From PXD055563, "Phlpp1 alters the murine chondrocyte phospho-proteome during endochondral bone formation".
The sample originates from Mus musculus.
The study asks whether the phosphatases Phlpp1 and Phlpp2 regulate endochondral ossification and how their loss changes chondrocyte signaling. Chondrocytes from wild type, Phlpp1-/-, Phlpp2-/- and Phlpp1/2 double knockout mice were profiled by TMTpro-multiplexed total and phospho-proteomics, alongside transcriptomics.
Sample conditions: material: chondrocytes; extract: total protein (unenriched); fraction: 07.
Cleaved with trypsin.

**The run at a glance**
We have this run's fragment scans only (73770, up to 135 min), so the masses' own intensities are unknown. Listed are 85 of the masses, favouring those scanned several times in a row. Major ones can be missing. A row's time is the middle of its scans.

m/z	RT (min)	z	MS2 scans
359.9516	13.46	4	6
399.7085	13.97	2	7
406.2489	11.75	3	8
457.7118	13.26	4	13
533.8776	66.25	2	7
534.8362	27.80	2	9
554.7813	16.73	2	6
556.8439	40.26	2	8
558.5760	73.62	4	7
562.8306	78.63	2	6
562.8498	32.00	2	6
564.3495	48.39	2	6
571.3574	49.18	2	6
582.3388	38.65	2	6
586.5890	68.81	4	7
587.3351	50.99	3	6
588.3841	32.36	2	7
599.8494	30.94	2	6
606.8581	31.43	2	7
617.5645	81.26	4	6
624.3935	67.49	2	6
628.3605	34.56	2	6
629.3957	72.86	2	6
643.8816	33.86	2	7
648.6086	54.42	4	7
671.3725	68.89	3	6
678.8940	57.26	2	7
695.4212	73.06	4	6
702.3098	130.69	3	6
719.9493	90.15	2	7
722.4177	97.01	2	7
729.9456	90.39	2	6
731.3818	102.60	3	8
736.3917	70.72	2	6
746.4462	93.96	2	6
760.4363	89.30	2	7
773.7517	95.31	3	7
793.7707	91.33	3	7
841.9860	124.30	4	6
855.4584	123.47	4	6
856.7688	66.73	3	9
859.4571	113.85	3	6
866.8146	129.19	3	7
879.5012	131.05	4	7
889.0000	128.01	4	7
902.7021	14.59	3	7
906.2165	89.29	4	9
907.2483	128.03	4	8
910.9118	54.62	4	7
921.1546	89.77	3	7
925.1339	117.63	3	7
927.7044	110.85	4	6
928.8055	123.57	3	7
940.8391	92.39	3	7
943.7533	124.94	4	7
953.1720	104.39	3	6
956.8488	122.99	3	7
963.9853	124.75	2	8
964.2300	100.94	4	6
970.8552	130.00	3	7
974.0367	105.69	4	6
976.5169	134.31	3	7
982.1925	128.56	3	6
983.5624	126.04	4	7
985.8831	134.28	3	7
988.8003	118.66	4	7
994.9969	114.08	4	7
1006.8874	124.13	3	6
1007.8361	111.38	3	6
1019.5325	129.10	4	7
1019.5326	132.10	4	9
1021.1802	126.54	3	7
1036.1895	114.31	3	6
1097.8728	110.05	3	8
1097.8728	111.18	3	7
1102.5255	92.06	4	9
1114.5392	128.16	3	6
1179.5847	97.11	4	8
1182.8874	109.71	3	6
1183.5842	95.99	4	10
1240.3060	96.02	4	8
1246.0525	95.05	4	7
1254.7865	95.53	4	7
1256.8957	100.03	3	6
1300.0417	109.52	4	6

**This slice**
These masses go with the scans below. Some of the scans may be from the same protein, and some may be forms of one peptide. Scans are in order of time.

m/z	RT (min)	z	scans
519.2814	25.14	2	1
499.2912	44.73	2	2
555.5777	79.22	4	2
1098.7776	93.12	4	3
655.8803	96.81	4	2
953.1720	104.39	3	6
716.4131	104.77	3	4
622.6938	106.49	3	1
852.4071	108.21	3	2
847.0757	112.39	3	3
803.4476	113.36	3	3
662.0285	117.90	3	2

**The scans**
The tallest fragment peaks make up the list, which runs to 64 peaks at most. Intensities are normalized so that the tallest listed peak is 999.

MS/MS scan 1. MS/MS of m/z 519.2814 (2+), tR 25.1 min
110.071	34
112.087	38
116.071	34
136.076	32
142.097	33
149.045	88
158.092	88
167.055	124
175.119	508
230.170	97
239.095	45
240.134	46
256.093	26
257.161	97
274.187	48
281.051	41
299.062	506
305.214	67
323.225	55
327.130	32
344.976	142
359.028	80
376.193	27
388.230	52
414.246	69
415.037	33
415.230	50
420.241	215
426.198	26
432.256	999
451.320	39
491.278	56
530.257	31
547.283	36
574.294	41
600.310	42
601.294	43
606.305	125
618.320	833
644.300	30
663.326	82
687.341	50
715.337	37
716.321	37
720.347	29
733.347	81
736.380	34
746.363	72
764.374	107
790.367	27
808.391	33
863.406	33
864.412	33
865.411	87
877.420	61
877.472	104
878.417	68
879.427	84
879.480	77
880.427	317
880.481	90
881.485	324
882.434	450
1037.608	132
Interpretation: (+304.21)-N(+0.98)ADGTVR
How sure: very strong, 99%
Peak identities: 175.12 y1 +R; 274.19 y2 +V; 432.26 y4 +GT; 547.28 y5 +D; 618.32 y6 +A; 420.24 b1 +(+304.21)-N(+0.98); 491.28 b2 +A; 606.31 b3 +D; 663.33 b4 +G; 764.37 b5 +T; 158.09 y1-NH3; 257.16 y2-NH3; 414.25 y4-H2O; 415.23 y4-NH3; 530.26 y5-NH3; 600.31 y6-H2O; 601.29 y6-NH3; 746.36 b5-H2O; 736.38 a5; 112.09 imm. R-NH3; 305.21 tag ion

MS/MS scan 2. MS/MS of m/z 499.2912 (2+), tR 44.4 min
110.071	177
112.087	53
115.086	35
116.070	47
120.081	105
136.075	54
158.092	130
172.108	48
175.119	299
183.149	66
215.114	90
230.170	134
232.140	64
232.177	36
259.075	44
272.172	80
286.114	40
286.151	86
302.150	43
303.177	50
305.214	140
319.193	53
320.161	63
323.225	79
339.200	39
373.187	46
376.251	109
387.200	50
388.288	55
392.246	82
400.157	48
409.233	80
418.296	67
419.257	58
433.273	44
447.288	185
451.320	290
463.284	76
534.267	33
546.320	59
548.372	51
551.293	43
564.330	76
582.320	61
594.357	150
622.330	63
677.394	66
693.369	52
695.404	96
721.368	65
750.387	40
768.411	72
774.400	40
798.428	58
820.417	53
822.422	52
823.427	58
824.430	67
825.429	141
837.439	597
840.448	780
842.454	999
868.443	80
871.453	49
Interpretation: (+304.21)-AAFTAGR
How sure: very strong, 99%
Peak identities: 175.12 y1 +R; 232.14 y2 +G; 303.18 y3 +A; 551.29 y5 +FT; 622.33 y6 +A; 376.25 b1 +(+304.21)-A; 447.29 b2 +A; 594.36 b3 +F; 695.40 b4 +T; 158.09 y1-NH3; 215.11 y2-NH3; 286.15 y3-NH3; 387.20 y4-NH3; 534.27 y5-NH3; 677.39 b4-H2O; 302.15 int AFT-H2O; 320.16 int AFT; 112.09 imm. R-NH3; 120.08 imm. F; 305.21 tag ion

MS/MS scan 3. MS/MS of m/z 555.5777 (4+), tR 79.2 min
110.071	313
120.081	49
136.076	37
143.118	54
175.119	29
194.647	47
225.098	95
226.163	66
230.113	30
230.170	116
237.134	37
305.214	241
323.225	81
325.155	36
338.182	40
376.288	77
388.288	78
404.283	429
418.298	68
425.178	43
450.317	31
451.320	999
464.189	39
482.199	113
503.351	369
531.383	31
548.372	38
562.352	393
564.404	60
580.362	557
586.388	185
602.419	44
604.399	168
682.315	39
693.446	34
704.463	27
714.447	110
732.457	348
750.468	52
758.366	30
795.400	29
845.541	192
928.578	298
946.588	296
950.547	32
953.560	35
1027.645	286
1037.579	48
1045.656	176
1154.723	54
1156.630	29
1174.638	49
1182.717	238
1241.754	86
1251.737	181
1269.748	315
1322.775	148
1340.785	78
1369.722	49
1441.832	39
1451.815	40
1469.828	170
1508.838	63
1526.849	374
Interpretation: (+304.21)-VVTQITVHSAEGLEK(+304.21)
How sure: very strong, 99%
Peak identities: 451.32 y1 +K(+304.21); 226.16 y1++; 580.36 y2 +E; 693.45 y3 +L; 750.47 y4 +G; 950.55 y6 +AE; 1037.58 y7 +S; 1174.64 y8 +H; 404.28 b1 +(+304.21)-V; 503.35 b2 +V; 604.40 b3 +T; 732.46 b4 +Q; 845.54 b5 +I; 946.59 b6 +T; 1045.66 b7 +V; 1182.72 b8 +H; 1269.75 b9 +S; 1340.79 b10 +A; 1469.83 b11 +E; 1526.85 b12 +G; 562.35 y2-H2O; 1156.63 y8-H2O; 586.39 b3-H2O; 714.45 b4-H2O; 928.58 b6-H2O; 1027.65 b7-H2O; 1251.74 b9-H2O; 1322.78 b10-H2O; 1451.82 b11-H2O; 1508.84 b12-H2O; 376.29 a1; 704.46 a4; 1154.72 a8; 1241.75 a9; 1441.83 a11; 225.10 int HS; 230.11 int TQ; 237.13 int VH; 338.18 int TVH; 425.18 int HSAE; 110.07 imm. H; 305.21 tag ion

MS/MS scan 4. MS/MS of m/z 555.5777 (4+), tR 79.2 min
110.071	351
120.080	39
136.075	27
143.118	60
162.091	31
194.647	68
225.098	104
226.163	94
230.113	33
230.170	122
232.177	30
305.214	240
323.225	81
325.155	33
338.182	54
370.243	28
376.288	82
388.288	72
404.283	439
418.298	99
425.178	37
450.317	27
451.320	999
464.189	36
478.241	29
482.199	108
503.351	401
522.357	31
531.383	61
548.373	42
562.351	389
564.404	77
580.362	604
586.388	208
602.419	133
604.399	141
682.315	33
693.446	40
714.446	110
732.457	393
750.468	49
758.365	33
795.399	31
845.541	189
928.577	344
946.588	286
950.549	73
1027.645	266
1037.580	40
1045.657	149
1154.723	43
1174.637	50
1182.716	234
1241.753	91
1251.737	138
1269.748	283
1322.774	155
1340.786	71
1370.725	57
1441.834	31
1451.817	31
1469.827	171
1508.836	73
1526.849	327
Same precursor as scan 3 and at about the same time. Shared peaks include scan 3's y1, y1++, y2, y3, y4, y6, y7 and y8.
Interpretation: (+304.21)-VVTQITVHSAEGLEK(+304.21)
How sure: very strong, 99%
Peak identities: 451.32 y1 +K(+304.21); 226.16 y1++; 580.36 y2 +E; 693.45 y3 +L; 750.47 y4 +G; 950.55 y6 +AE; 1037.58 y7 +S; 1174.64 y8 +H; 404.28 b1 +(+304.21)-V; 503.35 b2 +V; 604.40 b3 +T; 732.46 b4 +Q; 845.54 b5 +I; 946.59 b6 +T; 1045.66 b7 +V; 1182.72 b8 +H; 1269.75 b9 +S; 1340.79 b10 +A; 1469.83 b11 +E; 1526.85 b12 +G; 562.35 y2-H2O; 586.39 b3-H2O; 714.45 b4-H2O; 928.58 b6-H2O; 1027.65 b7-H2O; 1251.74 b9-H2O; 1322.77 b10-H2O; 1451.82 b11-H2O; 1508.84 b12-H2O; 376.29 a1; 1154.72 a8; 1241.75 a9; 1441.83 a11; 225.10 int HS; 230.11 int TQ; 338.18 int TVH; 425.18 int HSAE; 110.07 imm. H; 305.21 tag ion

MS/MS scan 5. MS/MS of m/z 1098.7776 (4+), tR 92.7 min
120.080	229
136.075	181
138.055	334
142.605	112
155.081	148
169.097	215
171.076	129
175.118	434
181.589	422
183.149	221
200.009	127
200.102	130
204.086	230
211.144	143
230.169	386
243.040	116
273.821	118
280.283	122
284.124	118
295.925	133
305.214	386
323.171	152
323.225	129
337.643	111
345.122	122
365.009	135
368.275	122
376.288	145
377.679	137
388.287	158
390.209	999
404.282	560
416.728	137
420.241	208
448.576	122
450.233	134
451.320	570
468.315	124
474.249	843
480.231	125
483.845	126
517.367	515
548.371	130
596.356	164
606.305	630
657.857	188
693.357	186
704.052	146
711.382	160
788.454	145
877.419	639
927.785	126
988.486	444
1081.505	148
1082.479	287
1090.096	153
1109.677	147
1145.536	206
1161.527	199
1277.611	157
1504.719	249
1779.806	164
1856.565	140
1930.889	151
Interpretation: none found

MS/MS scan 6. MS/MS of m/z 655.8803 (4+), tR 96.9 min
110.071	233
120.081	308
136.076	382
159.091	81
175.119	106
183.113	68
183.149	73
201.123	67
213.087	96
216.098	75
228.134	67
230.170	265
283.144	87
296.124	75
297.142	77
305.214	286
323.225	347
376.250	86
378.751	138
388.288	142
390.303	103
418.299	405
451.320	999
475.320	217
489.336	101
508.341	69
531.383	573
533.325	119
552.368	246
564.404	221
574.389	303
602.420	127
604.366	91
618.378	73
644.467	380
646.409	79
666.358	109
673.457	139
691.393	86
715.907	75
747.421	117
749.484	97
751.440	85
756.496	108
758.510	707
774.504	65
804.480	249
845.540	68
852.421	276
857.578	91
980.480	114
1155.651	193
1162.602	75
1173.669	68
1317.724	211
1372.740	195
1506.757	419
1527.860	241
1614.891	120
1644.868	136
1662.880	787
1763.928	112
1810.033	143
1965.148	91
Interpretation: (+304.21)-LLLNVTPTVRPDADQMTK(+304.21)
How sure: very strong, 99%
Peak identities: 451.32 y1 +K(+304.21); 552.37 y2 +T; 1662.88 y12; 1763.93 y13 +T; 418.30 b1 +(+304.21)-L; 531.38 b2 +L; 644.47 b3 +L; 758.51 b4 +N; 857.58 b5 +V; 1810.03 b14; 1644.87 y12-H2O; 390.30 a1; 666.36 int PTVRPD; 305.21 tag ion

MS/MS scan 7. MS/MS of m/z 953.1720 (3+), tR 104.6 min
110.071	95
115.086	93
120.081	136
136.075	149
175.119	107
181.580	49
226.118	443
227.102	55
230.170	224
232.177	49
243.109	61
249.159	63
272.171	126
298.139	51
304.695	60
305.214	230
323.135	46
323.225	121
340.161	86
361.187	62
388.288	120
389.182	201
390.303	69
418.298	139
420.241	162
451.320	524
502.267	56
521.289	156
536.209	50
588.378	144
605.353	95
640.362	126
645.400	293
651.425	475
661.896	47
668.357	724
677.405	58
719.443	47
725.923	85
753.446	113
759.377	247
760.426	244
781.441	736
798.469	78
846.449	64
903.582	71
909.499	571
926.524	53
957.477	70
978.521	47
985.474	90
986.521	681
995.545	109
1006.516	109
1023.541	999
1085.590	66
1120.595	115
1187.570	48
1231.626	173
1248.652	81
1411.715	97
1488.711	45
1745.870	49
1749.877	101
Interpretation: (+304.21)-DTFLQNPQYIFTVPEDGHK(+304.21)
How sure: very strong, 99%
Peak identities: 451.32 y1 +K(+304.21); 588.38 y2 +H; 645.40 y3 +G; 760.43 y4 +D; 986.52 y6 +PE; 1085.59 y7 +V; 420.24 b1 +(+304.21)-D; 521.29 b2 +T; 668.36 b3 +F; 781.44 b4 +L; 909.50 b5 +Q; 1023.54 b6 +N; 1120.60 b7 +P; 1248.65 b8 +Q; 1411.72 b9 +Y; 1006.52 b6-NH3; 1231.63 b8-NH3; 640.36 a3; 753.45 a4; 995.55 a6; 226.12 int PQ; 227.10 int PE; 243.11 int QN; 340.16 int QNP; 389.18 int PQY; 502.27 int PQYI; 536.21 int PEDGH; 110.07 imm. H; 120.08 imm. F; 136.08 imm. Y; 305.21 tag ion

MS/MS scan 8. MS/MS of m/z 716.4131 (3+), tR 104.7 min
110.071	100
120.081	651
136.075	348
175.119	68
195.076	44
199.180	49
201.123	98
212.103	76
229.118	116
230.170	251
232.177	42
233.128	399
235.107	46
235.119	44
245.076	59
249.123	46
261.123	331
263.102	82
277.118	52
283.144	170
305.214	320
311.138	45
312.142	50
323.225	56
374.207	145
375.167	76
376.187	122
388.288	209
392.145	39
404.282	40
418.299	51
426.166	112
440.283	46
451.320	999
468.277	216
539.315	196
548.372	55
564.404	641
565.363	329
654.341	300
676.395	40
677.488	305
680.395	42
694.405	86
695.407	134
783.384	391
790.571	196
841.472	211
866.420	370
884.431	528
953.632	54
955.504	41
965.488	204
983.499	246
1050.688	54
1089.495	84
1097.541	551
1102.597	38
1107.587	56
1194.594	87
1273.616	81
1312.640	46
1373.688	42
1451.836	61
Interpretation: (+304.21)-YAN(+0.98)ETVNPYLIIK(+304.21)
How sure: very strong, 99%
Peak identities: 451.32 y1 +K(+304.21); 564.40 y2 +I; 677.49 y3 +I; 790.57 y4 +L; 953.63 y5 +Y; 1050.69 y6 +P; 468.28 b1 +(+304.21)-Y; 539.32 b2 +A; 654.34 b3 +N(+0.98); 783.38 b4 +E; 884.43 b5 +T; 983.50 b6 +V; 1097.54 b7 +N; 1194.59 b8 +P; 866.42 b5-H2O; 965.49 b6-H2O; 440.28 a1; 955.50 a6; 201.12 int TV; 212.10 int NP; 233.13 int PY-CO; 245.08 int N(+0.98)E; 261.12 int PY; 374.21 int PYL; 375.17 int NPY; 136.08 imm. Y; 305.21 tag ion

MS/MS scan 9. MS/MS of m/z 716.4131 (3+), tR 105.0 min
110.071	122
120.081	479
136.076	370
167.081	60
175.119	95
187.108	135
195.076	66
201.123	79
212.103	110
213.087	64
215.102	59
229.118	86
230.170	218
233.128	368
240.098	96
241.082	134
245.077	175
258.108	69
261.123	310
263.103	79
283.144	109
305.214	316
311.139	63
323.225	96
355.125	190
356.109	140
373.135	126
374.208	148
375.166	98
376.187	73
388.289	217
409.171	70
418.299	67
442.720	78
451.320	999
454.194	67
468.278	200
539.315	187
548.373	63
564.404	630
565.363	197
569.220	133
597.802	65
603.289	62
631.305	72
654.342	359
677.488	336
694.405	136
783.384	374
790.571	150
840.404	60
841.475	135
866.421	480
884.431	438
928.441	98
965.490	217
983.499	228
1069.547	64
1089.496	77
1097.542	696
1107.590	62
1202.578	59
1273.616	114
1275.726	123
Same precursor as scan 8 and at about the same time. The peaks in common include scan 8's b4, b5, b6, b7, y1, y2, y3 and y4.
Interpretation: (+304.21)-YAN(+0.98)ETVNPYLIIK(+304.21)
How sure: very strong, 99%
Peak identities: 451.32 y1 +K(+304.21); 564.40 y2 +I; 677.49 y3 +I; 790.57 y4 +L; 468.28 b1 +(+304.21)-Y; 539.32 b2 +A; 654.34 b3 +N(+0.98); 783.38 b4 +E; 884.43 b5 +T; 983.50 b6 +V; 1097.54 b7 +N; 866.42 b5-H2O; 965.49 b6-H2O; 1069.55 a7; 201.12 int TV; 212.10 int NP; 233.13 int PY-CO; 245.08 int N(+0.98)E; 261.12 int PY; 374.21 int PYL; 375.17 int NPY; 136.08 imm. Y; 305.21 tag ion

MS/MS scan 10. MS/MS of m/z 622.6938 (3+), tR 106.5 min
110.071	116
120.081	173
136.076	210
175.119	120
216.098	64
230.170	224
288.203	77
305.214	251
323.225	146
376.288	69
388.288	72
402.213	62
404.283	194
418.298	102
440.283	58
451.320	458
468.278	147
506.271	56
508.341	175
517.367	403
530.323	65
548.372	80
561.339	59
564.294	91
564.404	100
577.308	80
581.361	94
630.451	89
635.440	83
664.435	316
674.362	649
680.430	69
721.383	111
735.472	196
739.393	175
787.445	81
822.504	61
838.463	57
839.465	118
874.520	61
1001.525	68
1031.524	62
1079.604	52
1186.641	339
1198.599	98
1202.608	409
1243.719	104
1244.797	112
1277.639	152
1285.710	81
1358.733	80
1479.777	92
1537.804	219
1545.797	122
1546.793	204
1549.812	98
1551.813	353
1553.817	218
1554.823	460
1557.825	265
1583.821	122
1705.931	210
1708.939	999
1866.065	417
Interpretation: (+304.21)-YIVPMITVDGK(+304.21) and a sodium ion in place of a proton (+21.982 Da), position not fixed by the fragments
How sure: strong, 90%
Peak identities: 451.32 y1 +K(+304.21); 508.34 y2 +G; 1186.64 y8; 1285.71 y9 +V; 468.28 b1 +(+304.21)-Y; 581.36 b2 +I; 680.43 b3 +V; 1358.73 b9; 440.28 a1; 1866.07 prec; 136.08 imm. Y; 305.21 tag ion

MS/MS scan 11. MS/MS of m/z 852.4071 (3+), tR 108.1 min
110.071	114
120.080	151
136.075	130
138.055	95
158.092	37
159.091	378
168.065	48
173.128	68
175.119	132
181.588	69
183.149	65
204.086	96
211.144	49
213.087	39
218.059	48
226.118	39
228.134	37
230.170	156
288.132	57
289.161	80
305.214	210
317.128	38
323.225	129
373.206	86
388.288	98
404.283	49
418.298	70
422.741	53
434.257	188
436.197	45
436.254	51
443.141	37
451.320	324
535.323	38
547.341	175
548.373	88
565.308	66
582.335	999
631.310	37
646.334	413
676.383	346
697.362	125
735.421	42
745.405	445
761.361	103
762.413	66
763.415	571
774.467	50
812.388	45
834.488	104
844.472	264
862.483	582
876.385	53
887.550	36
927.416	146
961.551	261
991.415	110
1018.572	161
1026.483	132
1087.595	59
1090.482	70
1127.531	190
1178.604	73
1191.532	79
Interpretation: (+304.21)-ELESVVGC(+57.02)WTVDDDPLM(+15.99)NR
How sure: very strong, 99%
Peak identities: 175.12 y1 +R; 289.16 y2 +N; 436.20 y3 +M(+15.99); 646.33 y5 +PL; 761.36 y6 +D; 876.39 y7 +D; 991.42 y8 +D; 1090.48 y9 +V; 1191.53 y10 +T; 434.26 b1 +(+304.21)-E; 547.34 b2 +L; 676.38 b3 +E; 763.42 b4 +S; 862.48 b5 +V; 961.55 b6 +V; 1018.57 b7 +G; 1178.60 b8 +C(+57.02); 158.09 y1-NH3; 582.34 y5-CH4SO; 697.36 y6-CH4SO; 812.39 y7-CH4SO; 927.42 y8-CH4SO; 1026.48 y9-CH4SO; 1127.53 y10-CH4SO; 745.41 b4-H2O; 844.47 b5-H2O; 735.42 a4; 834.49 a5; 183.15 int PL-CO; 211.14 int PL; 213.09 int DP; 218.06 int GC(+57.02); 288.13 int WT; 317.13 int VGC(+57.02); 443.14 int DDDP; 159.09 imm. W; 305.21 tag ion

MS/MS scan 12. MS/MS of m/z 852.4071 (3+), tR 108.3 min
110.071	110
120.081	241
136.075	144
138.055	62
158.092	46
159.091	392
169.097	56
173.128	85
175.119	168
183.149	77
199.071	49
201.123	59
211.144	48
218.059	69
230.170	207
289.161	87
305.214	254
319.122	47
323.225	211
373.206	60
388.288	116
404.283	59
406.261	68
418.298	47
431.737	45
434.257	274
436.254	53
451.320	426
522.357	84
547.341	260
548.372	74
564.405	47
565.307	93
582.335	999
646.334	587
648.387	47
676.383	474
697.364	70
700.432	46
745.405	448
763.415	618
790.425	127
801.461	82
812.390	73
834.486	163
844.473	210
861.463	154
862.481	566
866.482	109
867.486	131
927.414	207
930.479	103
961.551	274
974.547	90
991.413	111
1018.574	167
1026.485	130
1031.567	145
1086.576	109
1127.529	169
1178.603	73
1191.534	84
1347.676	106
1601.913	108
The same precursor as scan 11 and at about the same time. Recurring here: scan 11's b6, b7, b8, y1, y2, y5, y8 and y10.
Interpretation: (+304.21)-ELESVVGC(+57.02)WTVDDDPLM(+15.99)NR
How sure: very strong, 99%
Peak identities: 175.12 y1 +R; 289.16 y2 +N; 646.33 y5 +PLM(+15.99); 991.41 y8 +DDD; 1191.53 y10 +TV; 434.26 b1 +(+304.21)-E; 547.34 b2 +L; 676.38 b3 +E; 763.42 b4 +S; 862.48 b5 +V; 961.55 b6 +V; 1018.57 b7 +G; 1178.60 b8 +C(+57.02); 158.09 y1-NH3; 582.34 y5-CH4SO; 697.36 y6-CH4SO; 812.39 y7-CH4SO; 927.41 y8-CH4SO; 1026.49 y9-CH4SO; 1127.53 y10-CH4SO; 745.41 b4-H2O; 844.47 b5-H2O; 406.26 a1; 648.39 a3; 834.49 a5; 173.13 int TV-CO; 183.15 int PL-CO; 201.12 int TV; 211.14 int PL; 218.06 int GC(+57.02); 159.09 imm. W; 305.21 tag ion

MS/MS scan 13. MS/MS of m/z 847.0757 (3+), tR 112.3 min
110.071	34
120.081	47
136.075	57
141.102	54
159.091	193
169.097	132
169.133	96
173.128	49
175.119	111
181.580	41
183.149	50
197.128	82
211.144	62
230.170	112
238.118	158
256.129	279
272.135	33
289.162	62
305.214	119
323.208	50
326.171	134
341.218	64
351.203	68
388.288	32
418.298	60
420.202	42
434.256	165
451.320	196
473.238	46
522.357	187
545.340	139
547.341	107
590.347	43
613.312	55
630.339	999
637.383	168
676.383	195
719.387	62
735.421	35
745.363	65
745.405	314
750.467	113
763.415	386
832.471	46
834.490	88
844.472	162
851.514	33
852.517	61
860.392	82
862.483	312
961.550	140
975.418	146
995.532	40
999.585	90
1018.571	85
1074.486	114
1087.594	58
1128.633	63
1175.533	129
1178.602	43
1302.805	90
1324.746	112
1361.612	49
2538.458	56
Against scan 11, this peptide measures about 15.99 Da lighter. Shared peaks include that scan's b3, b4, b5, b6, b7, b8, y1 and y2. Moved by the same mass: scan 11's y3 to 420.20, y5 to 630.34, y6 to 745.36, y7 to 860.39, y8 to 975.42.
Interpretation: (+304.21)-ELESVVGC(+57.02)WTVDDDPLMNR
How sure: very strong, 99%
Peak identities: 175.12 y1 +R; 289.16 y2 +N; 420.20 y3 +M; 630.34 y5 +PL; 745.36 y6 +D; 860.39 y7 +D; 975.42 y8 +D; 1074.49 y9 +V; 1175.53 y10 +T; 1361.61 y11 +W; 434.26 b1 +(+304.21)-E; 547.34 b2 +L; 676.38 b3 +E; 763.42 b4 +S; 862.48 b5 +V; 961.55 b6 +V; 1018.57 b7 +G; 1178.60 b8 +C(+57.02); 272.14 y2-NH3; 613.31 y5-NH3; 745.41 b4-H2O; 844.47 b5-H2O; 735.42 a4; 834.49 a5; 183.15 int PL-CO; 211.14 int PL; 326.17 int DPL; 159.09 imm. W; 305.21 tag ion

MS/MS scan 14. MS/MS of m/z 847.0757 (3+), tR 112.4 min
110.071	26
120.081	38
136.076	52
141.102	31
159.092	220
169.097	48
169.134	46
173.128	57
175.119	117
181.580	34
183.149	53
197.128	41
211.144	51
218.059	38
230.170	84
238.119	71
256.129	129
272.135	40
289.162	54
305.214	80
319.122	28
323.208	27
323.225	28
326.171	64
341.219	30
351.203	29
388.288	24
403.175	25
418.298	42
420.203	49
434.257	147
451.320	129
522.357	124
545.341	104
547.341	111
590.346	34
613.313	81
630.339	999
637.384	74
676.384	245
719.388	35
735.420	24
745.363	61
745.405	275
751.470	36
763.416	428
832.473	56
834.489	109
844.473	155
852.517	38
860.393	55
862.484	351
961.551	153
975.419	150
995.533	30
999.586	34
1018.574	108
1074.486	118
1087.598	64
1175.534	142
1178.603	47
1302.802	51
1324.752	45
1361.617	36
Same precursor as scan 13 and at about the same time. The peaks in common include that scan's y3, y5, y6, y7, y8, y9, y10 and y11.
Interpretation: (+304.21)-ELESVVGC(+57.02)WTVDDDPLMNR
How sure: very strong, 99%
Peak identities: 175.12 y1 +R; 289.16 y2 +N; 420.20 y3 +M; 630.34 y5 +PL; 745.36 y6 +D; 860.39 y7 +D; 975.42 y8 +D; 1074.49 y9 +V; 1175.53 y10 +T; 1361.62 y11 +W; 434.26 b1 +(+304.21)-E; 547.34 b2 +L; 676.38 b3 +E; 763.42 b4 +S; 862.48 b5 +V; 961.55 b6 +V; 1018.57 b7 +G; 1178.60 b8 +C(+57.02); 272.14 y2-NH3; 403.18 y3-NH3; 613.31 y5-NH3; 745.41 b4-H2O; 844.47 b5-H2O; 735.42 a4; 834.49 a5; 183.15 int PL-CO; 211.14 int PL; 218.06 int GC(+57.02); 326.17 int DPL; 159.09 imm. W; 305.21 tag ion

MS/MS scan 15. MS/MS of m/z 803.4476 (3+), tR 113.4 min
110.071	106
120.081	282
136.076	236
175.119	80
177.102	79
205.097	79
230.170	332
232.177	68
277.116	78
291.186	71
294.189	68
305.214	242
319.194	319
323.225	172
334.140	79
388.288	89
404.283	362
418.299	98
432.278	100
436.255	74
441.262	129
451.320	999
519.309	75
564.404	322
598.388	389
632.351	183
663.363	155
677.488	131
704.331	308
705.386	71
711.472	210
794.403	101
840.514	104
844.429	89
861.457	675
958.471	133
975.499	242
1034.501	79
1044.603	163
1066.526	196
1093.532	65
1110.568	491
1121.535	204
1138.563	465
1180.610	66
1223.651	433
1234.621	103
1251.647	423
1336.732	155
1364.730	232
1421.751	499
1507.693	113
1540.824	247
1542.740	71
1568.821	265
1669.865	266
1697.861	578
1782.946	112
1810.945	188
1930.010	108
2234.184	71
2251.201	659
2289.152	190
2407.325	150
Interpretation: (+304.21)-MGRPDNYIIGFELFK(+304.21)
How sure: very strong, 99%
Peak identities: 451.32 y1 +K(+304.21); 598.39 y2 +F; 711.47 y3 +L; 840.51 y4 +E; 1044.60 y6 +GF; 436.26 b1 +(+304.21)-M; 861.46 b5; 975.50 b6 +N; 1138.56 b7 +Y; 1251.65 b8 +I; 1364.73 b9 +I; 1421.75 b10 +G; 1568.82 b11 +F; 1697.86 b12 +E; 1810.95 b13 +L; 291.19 y2-NH3++; 632.35 b3-NH3; 844.43 b5-NH3; 958.47 b6-NH3; 1121.54 b7-NH3; 1234.62 b8-NH3; 1110.57 a7; 1223.65 a8; 1336.73 a9; 1540.82 a11; 1669.87 a12; 1782.95 a13; 177.10 int GF-CO; 205.10 int GF; 277.12 int FE; 334.14 int GFE; 120.08 imm. F; 136.08 imm. Y; 305.21 tag ion

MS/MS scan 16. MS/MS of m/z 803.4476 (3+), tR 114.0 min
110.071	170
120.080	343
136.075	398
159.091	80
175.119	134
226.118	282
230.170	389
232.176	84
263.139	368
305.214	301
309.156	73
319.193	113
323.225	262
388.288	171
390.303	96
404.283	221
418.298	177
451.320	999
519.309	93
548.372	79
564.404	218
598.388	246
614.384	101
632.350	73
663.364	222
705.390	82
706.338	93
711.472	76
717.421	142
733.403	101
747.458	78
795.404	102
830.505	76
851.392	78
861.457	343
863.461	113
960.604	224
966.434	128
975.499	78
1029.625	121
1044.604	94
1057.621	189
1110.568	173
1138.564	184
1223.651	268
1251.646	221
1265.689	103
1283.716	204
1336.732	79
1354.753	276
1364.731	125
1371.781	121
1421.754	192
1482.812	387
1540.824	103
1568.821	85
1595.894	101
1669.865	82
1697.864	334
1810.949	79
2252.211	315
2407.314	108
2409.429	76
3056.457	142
Same precursor as scan 15. Shared peaks include that scan's b10, b11, b12, b13, y1, y2, y3 and y6.
Interpretation: (+304.21)-MGRPDNYIIGFELFK(+304.21)
How sure: very strong, 99%
Peak identities: 451.32 y1 +K(+304.21); 598.39 y2 +F; 711.47 y3 +L; 1044.60 y6 +GFE; 717.42 y9++ +YII; 861.46 b5; 975.50 b6 +N; 1138.56 b7 +Y; 1251.65 b8 +I; 1364.73 b9 +I; 1421.75 b10 +G; 1568.82 b11 +F; 1697.86 b12 +E; 1810.95 b13 +L; 632.35 b3-NH3; 1110.57 a7; 1223.65 a8; 1336.73 a9; 1540.82 a11; 1669.87 a12; 120.08 imm. F; 136.08 imm. Y; 305.21 tag ion

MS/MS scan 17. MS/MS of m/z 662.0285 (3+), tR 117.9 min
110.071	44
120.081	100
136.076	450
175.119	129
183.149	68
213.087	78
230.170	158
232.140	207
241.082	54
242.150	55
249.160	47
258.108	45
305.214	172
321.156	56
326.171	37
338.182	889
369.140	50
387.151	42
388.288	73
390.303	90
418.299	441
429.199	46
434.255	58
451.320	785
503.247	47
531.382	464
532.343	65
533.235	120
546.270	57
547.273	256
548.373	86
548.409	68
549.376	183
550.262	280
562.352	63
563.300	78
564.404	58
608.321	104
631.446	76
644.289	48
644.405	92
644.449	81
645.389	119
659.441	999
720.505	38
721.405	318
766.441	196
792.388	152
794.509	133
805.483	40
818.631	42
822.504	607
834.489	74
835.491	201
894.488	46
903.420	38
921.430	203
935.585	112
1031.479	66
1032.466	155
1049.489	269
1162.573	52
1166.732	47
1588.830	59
Interpretation: no confident match

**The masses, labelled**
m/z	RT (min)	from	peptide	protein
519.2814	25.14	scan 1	(+304.21)-N(+0.98)ADGTVR	Akr1a1
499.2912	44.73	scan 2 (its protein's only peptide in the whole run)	(+304.21)-AAFTAGR	Enoph1 (rests on one peptide)
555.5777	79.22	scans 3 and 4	(+304.21)-VVTQITVHSAEGLEK(+304.21)	Capn6
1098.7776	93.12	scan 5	unassigned	-
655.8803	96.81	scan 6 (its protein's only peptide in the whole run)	(+304.21)-LLLNVTPTVRPDADQMTK(+304.21)	Scyl2 (rests on one peptide)
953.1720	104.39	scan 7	(+304.21)-DTFLQNPQYIFTVPEDGHK(+304.21)	Capn6
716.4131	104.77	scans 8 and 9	(+304.21)-YAN(+0.98)ETVNPYLIIK(+304.21)	Capn6
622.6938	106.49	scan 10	(+304.21)-YIVPMITVDGK(+304.21), carrying a sodium ion in place of a proton (+21.982 Da) at an undetermined site	Akr1a1
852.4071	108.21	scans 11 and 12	(+304.21)-ELESVVGC(+57.02)WTVDDDPLM(+15.99)NR	Capn6
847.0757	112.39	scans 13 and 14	(+304.21)-ELESVVGC(+57.02)WTVDDDPLMNR	Capn6
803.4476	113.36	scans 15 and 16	(+304.21)-MGRPDNYIIGFELFK(+304.21)	Capn6
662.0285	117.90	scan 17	unassigned	-

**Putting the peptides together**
- Scans 1 and 10: 2 peptides of Aldo-keto reductase family 1 member A1 (Akr1a1, Q9JII6). These scans cover residues 128-134 and 298-308 of its 325 residues.
- Scans 3, 4, 7, 8, 9, 11, 12, 13, 14, 15 and 16: 5 peptides of Calpain-6 (Capn6, O35646). These scans cover residues 352-370, 379-397, 413-427, 516-530 and 532-544 of its 641 residues.